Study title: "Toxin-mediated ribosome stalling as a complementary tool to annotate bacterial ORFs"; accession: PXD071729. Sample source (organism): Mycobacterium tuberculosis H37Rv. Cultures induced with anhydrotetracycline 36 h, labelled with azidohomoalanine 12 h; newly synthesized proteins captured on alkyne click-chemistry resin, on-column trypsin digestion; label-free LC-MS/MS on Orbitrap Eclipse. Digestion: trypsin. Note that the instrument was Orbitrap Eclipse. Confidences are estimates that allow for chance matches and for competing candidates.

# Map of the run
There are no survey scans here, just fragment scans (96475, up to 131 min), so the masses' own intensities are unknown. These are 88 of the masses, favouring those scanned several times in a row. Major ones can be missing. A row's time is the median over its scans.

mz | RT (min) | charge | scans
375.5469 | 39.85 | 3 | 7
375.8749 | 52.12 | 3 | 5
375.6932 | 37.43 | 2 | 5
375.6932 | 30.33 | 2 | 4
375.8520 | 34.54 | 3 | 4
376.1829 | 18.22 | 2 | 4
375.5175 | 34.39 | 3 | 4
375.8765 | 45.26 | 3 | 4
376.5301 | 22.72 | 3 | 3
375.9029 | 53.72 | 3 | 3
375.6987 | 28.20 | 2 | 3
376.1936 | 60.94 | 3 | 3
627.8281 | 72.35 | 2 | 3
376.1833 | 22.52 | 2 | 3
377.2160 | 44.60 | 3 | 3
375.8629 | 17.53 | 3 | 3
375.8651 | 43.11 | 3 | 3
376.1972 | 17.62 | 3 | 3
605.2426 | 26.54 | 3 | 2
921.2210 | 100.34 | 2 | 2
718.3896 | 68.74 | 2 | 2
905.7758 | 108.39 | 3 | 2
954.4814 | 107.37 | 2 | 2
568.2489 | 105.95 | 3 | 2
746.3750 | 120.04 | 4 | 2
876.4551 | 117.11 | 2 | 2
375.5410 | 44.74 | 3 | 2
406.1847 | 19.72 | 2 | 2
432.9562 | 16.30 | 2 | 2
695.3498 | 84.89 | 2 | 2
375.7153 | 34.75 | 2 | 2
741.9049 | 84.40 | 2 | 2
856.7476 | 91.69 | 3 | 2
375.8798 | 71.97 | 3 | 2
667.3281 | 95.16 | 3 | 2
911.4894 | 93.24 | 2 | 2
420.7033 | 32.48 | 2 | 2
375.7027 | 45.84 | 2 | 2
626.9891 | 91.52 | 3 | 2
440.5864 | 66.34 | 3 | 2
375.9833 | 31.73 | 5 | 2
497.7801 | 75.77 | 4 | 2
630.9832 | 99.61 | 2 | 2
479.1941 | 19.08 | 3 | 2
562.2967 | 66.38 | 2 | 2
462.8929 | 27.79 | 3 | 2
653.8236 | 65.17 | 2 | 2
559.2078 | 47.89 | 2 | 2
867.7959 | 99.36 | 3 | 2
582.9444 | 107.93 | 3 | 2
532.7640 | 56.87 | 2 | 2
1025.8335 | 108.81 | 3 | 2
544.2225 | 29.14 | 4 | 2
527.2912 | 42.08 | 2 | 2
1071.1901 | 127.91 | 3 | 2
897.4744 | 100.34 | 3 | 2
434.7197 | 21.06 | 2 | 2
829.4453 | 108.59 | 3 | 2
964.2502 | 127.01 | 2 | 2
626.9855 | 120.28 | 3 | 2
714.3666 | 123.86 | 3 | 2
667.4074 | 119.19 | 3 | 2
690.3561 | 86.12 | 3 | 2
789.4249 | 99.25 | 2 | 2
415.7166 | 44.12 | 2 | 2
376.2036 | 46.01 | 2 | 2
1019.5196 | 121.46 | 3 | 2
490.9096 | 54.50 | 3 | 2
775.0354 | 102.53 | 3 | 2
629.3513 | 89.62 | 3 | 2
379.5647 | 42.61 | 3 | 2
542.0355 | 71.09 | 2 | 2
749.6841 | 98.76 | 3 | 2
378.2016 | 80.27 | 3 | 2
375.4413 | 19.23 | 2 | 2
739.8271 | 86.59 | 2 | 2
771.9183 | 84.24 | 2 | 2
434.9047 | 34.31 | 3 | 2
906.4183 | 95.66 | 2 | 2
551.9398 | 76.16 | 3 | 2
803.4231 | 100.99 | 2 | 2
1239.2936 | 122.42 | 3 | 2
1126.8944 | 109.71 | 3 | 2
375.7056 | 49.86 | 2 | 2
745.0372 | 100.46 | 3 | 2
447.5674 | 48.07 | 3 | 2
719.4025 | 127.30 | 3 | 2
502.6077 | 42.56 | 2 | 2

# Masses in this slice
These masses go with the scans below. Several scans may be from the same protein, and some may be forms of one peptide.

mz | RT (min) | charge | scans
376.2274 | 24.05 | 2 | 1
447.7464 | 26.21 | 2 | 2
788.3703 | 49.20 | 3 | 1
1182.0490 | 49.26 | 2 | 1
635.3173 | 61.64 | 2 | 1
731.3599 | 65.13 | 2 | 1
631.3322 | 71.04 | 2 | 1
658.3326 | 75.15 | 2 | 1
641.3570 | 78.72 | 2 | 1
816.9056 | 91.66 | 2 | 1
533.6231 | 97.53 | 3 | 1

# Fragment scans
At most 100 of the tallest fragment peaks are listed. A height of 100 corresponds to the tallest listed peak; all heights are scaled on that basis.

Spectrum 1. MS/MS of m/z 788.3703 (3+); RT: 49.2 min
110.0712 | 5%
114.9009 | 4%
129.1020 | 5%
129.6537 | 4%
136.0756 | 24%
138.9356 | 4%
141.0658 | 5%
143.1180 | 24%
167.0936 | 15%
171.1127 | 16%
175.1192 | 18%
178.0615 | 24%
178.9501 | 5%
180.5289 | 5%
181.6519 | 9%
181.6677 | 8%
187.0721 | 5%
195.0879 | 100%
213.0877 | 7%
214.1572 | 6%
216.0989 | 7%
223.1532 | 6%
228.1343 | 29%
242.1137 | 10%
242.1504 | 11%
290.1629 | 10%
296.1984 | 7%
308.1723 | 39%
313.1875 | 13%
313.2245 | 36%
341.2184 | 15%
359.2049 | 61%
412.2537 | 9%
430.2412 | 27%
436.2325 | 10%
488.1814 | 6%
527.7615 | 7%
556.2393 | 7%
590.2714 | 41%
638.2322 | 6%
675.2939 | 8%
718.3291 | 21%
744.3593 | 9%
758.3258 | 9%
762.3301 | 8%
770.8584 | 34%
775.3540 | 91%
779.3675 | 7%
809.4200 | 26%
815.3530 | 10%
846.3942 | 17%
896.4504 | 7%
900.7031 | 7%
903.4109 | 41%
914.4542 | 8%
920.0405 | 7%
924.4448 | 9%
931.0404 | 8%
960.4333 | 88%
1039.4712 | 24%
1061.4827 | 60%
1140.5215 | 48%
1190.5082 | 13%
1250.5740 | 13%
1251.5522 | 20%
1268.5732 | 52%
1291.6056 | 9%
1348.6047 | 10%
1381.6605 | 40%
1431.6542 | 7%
Annotated peaks: a2 at 143.1180, b2 at 171.1127, y1 at 175.1192, AD internal at 187.0721, GSA internal at 216.0989, b3 at 228.1343, AGI internal at 242.1504, AGIA internal at 313.1875, a4 at 313.2245, b4 at 341.2184, y3 at 359.2049, b5 at 412.2537, y4 at 430.2412, y5 at 590.2714, y6 at 718.3291, y7-NH3 at 758.3258, y7 at 775.3540, y8 at 846.3942, b11-H2O at 896.4504, y9 at 903.4109, b11 at 914.4542, y10 at 960.4333, y11 at 1061.4827, y12 at 1190.5082, y14 at 1348.6047
Peptide call: VAGIAADTGSATGTETGGAGQC[+57.0215]APSR (prob. 99%)

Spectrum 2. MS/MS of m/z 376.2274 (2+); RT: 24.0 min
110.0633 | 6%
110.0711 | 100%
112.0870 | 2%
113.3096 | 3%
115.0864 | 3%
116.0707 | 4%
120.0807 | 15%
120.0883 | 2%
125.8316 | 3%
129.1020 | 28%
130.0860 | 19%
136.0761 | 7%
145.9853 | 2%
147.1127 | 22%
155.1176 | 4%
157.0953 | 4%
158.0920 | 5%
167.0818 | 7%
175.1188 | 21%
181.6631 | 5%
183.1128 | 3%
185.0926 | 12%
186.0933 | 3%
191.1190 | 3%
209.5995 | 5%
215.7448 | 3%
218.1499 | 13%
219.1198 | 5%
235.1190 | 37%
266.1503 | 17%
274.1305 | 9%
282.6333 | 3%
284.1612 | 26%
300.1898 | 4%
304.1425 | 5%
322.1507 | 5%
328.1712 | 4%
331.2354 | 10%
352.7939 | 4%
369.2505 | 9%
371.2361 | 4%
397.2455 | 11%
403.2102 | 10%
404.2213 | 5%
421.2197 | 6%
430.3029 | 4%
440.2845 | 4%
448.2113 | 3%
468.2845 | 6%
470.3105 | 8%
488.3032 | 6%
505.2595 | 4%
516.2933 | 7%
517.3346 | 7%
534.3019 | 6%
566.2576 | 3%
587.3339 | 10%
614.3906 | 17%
Annotated peaks: imm H at 110.0711, y1-H2O at 129.1020, y1-NH3 at 130.0860, y1 at 147.1127, PS-CO internal at 157.0953, PS-H2O internal at 167.0818, PS internal at 185.0926, y2 at 218.1499, b2 at 235.1190, PSV-H2O internal at 266.1503, PSV internal at 284.1612, SVL internal at 300.1898, b3-H2O at 304.1425, b3 at 322.1507, y3 at 331.2354, PSVL internal at 397.2455, b4-H2O at 403.2102, b4 at 421.2197, y4 at 430.3029, PSVLA internal at 468.2845, b5-H2O at 516.2933, y5 at 517.3346, b5 at 534.3019, b6-H2O at 587.3339, y6 at 614.3906
Peptide call: HPSVLAK (prob. 99%)

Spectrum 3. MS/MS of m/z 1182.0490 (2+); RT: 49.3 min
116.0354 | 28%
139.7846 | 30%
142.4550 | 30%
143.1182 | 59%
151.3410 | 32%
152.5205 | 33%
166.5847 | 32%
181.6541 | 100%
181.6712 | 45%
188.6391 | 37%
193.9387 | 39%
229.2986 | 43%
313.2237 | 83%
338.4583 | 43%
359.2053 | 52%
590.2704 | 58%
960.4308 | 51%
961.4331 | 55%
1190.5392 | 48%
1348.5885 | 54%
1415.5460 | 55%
Same neutral mass as scan 1, in a different charge state and at about the same time. Recurring here: that scan's y3, y5, y10 and y14.
Annotated peaks: a2 at 143.1182, y3 at 359.2053, y5 at 590.2704, y10 at 960.4308, y10 13C at 961.4331, y14 at 1348.5885
Peptide call: VAGIAADTGSATGTETGGAGQC[+57.0215]APSR (prob. 60%) or something unlisted (prob. 40%)

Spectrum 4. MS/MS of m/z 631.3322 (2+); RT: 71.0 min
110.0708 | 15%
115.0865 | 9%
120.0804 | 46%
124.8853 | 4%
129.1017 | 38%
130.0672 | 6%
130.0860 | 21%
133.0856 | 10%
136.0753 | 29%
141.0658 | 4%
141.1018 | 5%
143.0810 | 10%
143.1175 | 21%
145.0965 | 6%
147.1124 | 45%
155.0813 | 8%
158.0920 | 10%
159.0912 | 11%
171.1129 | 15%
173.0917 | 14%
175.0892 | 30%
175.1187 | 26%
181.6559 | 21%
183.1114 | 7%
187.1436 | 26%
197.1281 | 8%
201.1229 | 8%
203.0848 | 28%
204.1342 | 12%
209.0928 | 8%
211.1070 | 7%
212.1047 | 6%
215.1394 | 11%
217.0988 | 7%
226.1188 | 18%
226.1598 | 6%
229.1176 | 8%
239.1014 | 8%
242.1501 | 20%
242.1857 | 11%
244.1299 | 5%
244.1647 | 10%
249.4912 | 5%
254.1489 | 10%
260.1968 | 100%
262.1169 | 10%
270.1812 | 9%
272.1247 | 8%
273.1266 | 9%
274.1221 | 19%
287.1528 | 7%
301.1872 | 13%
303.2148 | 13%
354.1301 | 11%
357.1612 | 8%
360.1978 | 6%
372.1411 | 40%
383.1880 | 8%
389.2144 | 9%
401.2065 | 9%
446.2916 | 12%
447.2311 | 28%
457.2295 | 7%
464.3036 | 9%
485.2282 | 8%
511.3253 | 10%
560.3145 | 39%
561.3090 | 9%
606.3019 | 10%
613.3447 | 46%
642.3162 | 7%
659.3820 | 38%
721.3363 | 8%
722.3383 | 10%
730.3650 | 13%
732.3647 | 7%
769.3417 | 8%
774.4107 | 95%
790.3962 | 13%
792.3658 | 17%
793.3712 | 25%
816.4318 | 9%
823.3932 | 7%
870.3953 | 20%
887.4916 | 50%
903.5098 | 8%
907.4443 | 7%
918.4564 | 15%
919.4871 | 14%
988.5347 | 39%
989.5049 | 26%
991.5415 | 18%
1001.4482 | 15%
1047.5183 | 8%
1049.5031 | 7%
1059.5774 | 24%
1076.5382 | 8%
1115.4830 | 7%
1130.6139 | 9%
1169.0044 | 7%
Annotated peaks: y1-NH3 at 158.0920, a2 at 175.0892, y1 at 175.1187, b2 at 203.0848, AAT-H2O internal at 226.1188, AAT internal at 244.1299, b3 at 274.1221, b4-H2O at 357.1612, y3 at 360.1978, y4 at 447.2311, y5 at 560.3145, y6 at 659.3820, y7 at 774.4107, y8 at 887.4916, y9 at 988.5347, y10 at 1059.5774, y11 at 1130.6139
Peptide call: MAATLDVISQGR (prob. 99%)

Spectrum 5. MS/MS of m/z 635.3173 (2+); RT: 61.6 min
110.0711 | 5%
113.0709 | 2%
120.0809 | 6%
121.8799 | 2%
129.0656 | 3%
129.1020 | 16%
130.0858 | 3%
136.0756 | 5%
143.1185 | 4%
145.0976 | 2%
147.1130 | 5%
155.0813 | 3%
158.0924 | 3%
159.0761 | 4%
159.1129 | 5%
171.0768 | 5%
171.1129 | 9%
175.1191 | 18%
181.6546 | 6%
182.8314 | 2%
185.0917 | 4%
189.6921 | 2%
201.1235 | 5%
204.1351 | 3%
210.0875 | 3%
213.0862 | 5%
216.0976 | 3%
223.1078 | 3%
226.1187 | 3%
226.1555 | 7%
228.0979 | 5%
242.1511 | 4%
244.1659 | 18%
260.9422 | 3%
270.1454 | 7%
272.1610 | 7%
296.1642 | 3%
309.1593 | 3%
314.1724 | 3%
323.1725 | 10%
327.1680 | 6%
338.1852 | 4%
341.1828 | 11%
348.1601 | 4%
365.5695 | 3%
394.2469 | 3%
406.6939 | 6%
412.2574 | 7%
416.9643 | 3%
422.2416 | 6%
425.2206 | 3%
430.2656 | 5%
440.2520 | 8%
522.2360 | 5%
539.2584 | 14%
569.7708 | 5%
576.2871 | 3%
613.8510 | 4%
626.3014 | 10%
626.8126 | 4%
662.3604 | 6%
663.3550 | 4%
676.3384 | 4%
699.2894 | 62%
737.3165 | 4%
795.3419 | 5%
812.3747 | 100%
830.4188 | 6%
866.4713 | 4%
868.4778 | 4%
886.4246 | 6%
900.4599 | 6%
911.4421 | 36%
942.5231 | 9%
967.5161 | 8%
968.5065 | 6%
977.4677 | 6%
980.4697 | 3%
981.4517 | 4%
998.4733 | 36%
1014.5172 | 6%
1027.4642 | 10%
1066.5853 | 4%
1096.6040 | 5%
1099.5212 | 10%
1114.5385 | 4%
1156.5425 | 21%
Annotated peaks: imm Y at 136.0756, a2 at 143.1185, y1-NH3 at 158.0924, GT internal at 159.0761, b2 at 171.1129, y1 at 175.1191, a3 at 244.1659, b3 at 272.1610, y2 at 338.1852, b4-H2O at 341.1828, y6++ at 406.6939, b5-H2O at 440.2520, y4-NH3 at 522.2360, y4 at 539.2584, y10-H2O++ at 569.7708, y5 at 699.2894, y6-NH3 at 795.3419, y6 at 812.3747, y7 at 911.4421, y8-H2O at 980.4697, y8-NH3 at 981.4517, y8 at 998.4733, y9 at 1099.5212, y10 at 1156.5425
Peptide call: LGTSVLC[+57.0215]NSYR (prob. 99%)

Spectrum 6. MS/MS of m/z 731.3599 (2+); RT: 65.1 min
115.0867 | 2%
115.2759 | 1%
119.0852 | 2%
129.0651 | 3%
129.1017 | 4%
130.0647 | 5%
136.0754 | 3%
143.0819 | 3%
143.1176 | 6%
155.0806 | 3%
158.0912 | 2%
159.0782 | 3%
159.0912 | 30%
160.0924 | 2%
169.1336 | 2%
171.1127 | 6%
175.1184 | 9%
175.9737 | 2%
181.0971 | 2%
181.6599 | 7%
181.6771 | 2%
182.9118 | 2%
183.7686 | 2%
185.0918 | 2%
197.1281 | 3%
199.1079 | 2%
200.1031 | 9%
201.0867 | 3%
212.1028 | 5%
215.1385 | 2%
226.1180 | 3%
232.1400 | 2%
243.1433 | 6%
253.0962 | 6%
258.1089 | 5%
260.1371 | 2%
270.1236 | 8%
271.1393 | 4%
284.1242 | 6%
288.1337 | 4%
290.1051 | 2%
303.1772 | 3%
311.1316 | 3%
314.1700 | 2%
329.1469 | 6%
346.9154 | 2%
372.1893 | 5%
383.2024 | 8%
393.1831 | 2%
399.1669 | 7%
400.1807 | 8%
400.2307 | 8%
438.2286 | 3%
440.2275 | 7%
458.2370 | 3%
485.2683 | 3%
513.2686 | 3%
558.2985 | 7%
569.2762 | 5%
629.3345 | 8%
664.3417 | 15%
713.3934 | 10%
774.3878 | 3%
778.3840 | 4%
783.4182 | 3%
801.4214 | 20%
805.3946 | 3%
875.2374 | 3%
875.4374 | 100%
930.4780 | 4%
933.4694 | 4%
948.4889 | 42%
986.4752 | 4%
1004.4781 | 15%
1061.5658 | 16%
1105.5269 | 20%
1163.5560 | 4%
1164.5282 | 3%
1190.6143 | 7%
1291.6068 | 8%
Annotated peaks: AG internal at 129.0651, imm Y at 136.0754, a2 at 143.1176, y1-NH3 at 158.0912, imm W at 159.0912, imm W 13C at 160.0924, b2 at 171.1127, y1 at 175.1184, PT-H2O internal at 181.0971, PT internal at 199.1079, PN internal at 212.1028, y2 at 232.1400, WT-CO internal at 260.1371, WT-H2O internal at 270.1236, WT internal at 288.1337, y3 at 303.1772, b4-H2O at 440.2275, b4 at 458.2370, b5-H2O at 569.2762, y6 at 664.3417, y7 at 778.3840, y8 at 875.4374, y9-H2O at 986.4752, y9 at 1004.4781, y10 at 1105.5269, y11 at 1291.6068
Peptide call: AVWTEPNPTYAGR (prob. 99%)
Further peaks fit a co-eluting peptide: AAGAEIFATAGTPQR/2 at m/z 730.88, with b2 at 143.0819, b3 at 200.1031, b4 at 271.1393, b5 at 400.1807, y3 at 400.2307, b6 at 513.2686, y5 at 558.2985, y6 at 629.3345, y8 at 801.4214, y9 at 948.4889, y11 at 1190.6143

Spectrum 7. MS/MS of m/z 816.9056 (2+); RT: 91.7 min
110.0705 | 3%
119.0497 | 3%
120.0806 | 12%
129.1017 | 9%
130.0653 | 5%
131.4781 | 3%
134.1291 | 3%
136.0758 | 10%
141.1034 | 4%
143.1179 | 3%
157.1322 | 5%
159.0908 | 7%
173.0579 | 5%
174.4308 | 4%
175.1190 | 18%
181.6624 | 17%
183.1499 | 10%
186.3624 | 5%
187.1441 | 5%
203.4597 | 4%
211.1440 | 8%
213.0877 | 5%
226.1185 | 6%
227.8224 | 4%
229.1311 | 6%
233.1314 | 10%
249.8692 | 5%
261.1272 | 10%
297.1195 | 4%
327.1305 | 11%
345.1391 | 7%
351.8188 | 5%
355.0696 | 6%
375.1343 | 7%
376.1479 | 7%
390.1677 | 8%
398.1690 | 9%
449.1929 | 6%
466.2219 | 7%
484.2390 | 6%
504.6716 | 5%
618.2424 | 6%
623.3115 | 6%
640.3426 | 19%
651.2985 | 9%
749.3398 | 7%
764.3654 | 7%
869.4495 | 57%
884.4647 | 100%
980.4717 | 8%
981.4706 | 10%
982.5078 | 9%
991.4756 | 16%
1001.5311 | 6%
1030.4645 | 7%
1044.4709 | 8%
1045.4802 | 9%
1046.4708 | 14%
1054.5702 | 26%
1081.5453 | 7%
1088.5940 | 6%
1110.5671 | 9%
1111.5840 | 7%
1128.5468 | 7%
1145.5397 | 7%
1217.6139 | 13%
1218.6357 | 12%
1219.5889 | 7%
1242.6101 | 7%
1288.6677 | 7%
Annotated peaks: imm F at 120.0806, imm Y at 136.0758, y1 at 175.1190, b3-H2O at 327.1305, b3 at 345.1391, b4-H2O at 398.1690, b6-H2O at 618.2424, y6-NH3 at 623.3115, y6 at 640.3426, b7 at 749.3398, y8 at 884.4647, y10 at 1054.5702, y11 at 1217.6139, y12 at 1288.6677
Peptide call: ESQAYGIPFPPVGDR (prob. 90%)

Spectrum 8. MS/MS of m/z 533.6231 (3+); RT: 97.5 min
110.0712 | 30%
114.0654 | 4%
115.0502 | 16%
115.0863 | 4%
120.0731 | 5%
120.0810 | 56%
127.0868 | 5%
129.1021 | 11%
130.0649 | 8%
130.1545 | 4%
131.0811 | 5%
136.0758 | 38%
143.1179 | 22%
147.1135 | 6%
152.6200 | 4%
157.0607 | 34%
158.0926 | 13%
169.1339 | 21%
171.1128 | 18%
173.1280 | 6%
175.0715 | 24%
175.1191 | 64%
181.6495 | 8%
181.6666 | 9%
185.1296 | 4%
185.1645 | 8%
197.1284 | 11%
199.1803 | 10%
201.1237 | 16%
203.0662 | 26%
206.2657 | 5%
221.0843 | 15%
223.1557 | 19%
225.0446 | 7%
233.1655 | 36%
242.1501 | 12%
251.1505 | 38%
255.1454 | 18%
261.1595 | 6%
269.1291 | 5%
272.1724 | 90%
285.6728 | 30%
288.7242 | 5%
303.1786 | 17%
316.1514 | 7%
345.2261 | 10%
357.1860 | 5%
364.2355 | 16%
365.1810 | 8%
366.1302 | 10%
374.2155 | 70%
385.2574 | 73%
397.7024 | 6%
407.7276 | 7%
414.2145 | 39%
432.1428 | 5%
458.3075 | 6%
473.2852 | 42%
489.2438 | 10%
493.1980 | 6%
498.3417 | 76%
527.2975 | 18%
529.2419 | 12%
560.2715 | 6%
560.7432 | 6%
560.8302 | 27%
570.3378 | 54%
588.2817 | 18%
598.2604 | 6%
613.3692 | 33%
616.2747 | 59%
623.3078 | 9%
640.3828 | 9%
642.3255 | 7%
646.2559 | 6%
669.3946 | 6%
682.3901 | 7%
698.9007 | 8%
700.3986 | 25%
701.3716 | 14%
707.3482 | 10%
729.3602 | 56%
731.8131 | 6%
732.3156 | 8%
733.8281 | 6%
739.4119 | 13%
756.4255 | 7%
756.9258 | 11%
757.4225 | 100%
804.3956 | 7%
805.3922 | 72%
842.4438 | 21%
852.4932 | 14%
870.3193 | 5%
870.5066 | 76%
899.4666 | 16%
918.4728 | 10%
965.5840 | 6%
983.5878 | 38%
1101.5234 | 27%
Annotated peaks: imm H at 110.0712, imm Y at 136.0758, IG-CO internal at 143.1179, y1-NH3 at 158.0926, IG internal at 171.1128, a2 at 175.0715, y1 at 175.1191, b2 at 203.0662, LH-CO internal at 223.1557, LH internal at 251.1505, y2-NH3 at 255.1454, y2 at 272.1724, SDI internal at 316.1514, LHI internal at 364.2355, b6++ at 365.1810, b3 at 366.1302, y3 at 385.2574, YLH internal at 414.2145, y4 at 498.3417, YLHI internal at 527.2975, DYLH internal at 529.2419, y10++ at 560.8302, a5 at 588.2817, b5-H2O at 598.2604, y5 at 613.3692, b5 at 616.2747, y6-H2O at 682.3901, y12++ at 698.9007, y6 at 700.3986, b6 at 729.3602, y7-H2O at 739.4119, y7 at 757.4225, b7 at 842.4438, y8-H2O at 852.4932, y8 at 870.5066, b8 at 899.4666, y9-H2O at 965.5840, y9 at 983.5878, b10 at 1101.5234
Peptide call: SDYLHIIGSDIIPR (prob. 99%)

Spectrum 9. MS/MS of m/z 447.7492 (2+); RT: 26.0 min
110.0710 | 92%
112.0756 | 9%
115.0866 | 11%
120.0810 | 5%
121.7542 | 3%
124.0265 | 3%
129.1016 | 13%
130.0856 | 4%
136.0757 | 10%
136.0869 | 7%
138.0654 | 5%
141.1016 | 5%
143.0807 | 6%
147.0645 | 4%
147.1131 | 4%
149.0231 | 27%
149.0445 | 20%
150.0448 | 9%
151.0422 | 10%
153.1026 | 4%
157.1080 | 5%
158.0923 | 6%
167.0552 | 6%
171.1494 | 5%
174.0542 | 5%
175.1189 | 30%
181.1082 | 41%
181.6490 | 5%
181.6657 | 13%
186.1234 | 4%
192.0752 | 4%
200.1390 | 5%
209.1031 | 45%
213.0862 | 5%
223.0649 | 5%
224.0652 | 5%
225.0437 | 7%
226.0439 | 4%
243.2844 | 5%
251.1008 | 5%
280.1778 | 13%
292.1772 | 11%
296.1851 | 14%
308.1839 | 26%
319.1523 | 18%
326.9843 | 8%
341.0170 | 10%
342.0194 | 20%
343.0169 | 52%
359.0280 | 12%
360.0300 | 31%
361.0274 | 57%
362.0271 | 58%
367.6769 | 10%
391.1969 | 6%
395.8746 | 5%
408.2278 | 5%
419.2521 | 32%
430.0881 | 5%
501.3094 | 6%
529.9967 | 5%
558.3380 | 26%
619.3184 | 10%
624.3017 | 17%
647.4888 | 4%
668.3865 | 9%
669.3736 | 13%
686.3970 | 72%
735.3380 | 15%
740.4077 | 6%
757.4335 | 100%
Annotated peaks: imm H at 110.0710, y1-H2O at 157.1080, y1-NH3 at 158.0923, y1 at 175.1189, a2 at 181.1082, b2 at 209.1031, b3-H2O at 319.1523, y4 at 501.3094, y5 at 558.3380, y6-NH3 at 669.3736, y6 at 686.3970, y7-NH3 at 740.4077, y7 at 757.4335
Peptide call: HAQGLNVR (prob. 99%)

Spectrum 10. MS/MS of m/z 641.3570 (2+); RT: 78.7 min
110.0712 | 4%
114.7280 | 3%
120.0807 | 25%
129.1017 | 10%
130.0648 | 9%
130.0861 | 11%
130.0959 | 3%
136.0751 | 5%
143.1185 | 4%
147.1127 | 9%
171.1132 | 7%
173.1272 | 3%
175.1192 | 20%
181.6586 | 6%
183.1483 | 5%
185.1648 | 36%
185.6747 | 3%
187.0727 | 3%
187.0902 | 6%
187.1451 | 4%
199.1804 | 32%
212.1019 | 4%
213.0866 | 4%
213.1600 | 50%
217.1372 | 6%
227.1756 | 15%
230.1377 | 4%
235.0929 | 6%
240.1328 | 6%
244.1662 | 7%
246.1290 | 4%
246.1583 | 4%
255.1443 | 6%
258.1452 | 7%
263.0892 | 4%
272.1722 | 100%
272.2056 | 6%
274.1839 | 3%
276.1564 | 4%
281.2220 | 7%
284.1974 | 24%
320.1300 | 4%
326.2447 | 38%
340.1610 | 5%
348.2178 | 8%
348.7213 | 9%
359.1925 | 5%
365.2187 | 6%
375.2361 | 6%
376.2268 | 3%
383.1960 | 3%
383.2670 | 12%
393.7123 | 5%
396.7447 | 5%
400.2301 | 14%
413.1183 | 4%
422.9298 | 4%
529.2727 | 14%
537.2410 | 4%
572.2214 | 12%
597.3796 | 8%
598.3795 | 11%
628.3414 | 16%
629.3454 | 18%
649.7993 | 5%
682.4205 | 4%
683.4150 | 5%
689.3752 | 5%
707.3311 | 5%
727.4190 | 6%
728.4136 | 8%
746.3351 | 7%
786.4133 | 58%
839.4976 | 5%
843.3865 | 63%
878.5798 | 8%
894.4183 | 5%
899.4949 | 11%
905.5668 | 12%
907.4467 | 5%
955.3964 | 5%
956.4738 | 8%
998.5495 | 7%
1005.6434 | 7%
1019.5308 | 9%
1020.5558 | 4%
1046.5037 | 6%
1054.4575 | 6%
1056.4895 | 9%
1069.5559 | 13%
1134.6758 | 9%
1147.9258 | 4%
Annotated peaks: y1 at 175.1192, a2 at 185.1648, b2 at 213.1600, y2-NH3 at 255.1443, y2 at 272.1722, b3 at 326.2447, PEETD internal at 572.2214, y6 at 746.3351, y7 at 843.3865, y8 at 956.4738, y9 at 1069.5559
Peptide call: VLLLPEETDPR (prob. 99%)
Further peaks fit a co-eluting peptide: AVIVLPAGADTVR/2 at m/z 641.38, with b2 at 171.1132, b3 at 284.1974, y3 at 375.2361, b4 at 383.2670, y8 at 786.4133, y9 at 899.4949

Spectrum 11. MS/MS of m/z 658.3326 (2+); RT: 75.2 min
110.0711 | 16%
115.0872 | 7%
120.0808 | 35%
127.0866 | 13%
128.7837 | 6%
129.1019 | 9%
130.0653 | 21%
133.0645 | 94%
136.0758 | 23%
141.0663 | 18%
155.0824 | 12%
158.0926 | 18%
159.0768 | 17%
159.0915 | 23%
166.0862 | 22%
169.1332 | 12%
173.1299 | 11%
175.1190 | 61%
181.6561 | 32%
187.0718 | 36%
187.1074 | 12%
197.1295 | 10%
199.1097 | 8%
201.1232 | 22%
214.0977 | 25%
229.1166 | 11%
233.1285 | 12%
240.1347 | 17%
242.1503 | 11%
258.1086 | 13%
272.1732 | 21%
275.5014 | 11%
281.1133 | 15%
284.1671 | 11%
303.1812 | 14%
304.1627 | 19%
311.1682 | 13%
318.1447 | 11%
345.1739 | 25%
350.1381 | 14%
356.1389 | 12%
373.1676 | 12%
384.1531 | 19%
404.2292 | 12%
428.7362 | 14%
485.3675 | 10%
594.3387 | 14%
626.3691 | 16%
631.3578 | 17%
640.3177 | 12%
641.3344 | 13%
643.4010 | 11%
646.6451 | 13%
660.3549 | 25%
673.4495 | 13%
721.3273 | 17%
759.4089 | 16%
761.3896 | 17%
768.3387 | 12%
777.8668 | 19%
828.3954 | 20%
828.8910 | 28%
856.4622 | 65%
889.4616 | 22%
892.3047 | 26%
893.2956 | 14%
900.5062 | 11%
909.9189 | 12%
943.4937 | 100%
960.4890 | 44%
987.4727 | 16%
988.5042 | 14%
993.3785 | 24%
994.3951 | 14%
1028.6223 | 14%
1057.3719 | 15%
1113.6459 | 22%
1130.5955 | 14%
Annotated peaks: y1-NH3 at 158.0926, imm W at 159.0915, y1 at 175.1190, y2 at 303.1812, a2 at 345.1739, b2 at 373.1676, y3 at 404.2292, y7++ at 428.7362, y5 at 631.3578, y6 at 759.4089, y7 at 856.4622, y8 at 943.4937
Peptide call: WWSPQQVTQR (prob. 99%)

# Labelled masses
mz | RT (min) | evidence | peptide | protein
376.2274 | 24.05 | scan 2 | HPSVLAK | Conserved protein (I6X9T8)
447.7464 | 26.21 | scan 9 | HAQGLNVR | Conserved protein (I6X9T8)
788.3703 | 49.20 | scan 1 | VAGIAADTGSATGTETGGAGQC[+57.0215]APSR | Conserved protein (I6X9T8)
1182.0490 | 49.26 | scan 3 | VAGIAADTGSATGTETGGAGQC[+57.0215]APSR (uncertain) | Conserved protein (I6X9T8), if the peptide is right
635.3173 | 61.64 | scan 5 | LGTSVLC[+57.0215]NSYR | Conserved protein (I6X9T8)
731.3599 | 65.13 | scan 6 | AVWTEPNPTYAGR | Conserved protein (I6X9T8)
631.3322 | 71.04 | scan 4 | MAATLDVISQGR | Conserved protein (I6X9T8)
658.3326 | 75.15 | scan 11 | WWSPQQVTQR | Conserved protein (I6X9T8)
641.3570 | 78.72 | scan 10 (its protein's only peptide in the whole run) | VLLLPEETDPR | DUF6036 domain-containing protein (I6WZ83) (rests on one peptide)
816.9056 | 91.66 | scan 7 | ESQAYGIPFPPVGDR | Conserved protein (I6X9T8)
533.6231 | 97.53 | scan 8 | SDYLHIIGSDIIPR | Conserved protein (I6X9T8)

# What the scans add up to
- Scans 1, 2, 4, 5, 6, 7, 8, 9 and 11: 9 peptides of Conserved protein (Rv0791c, I6X9T8). These scans cover residues 60-85, 108-137, 150-164, 177-189, 226-243 and 326-339 of its 347 residues. Scan 3 may belong here too.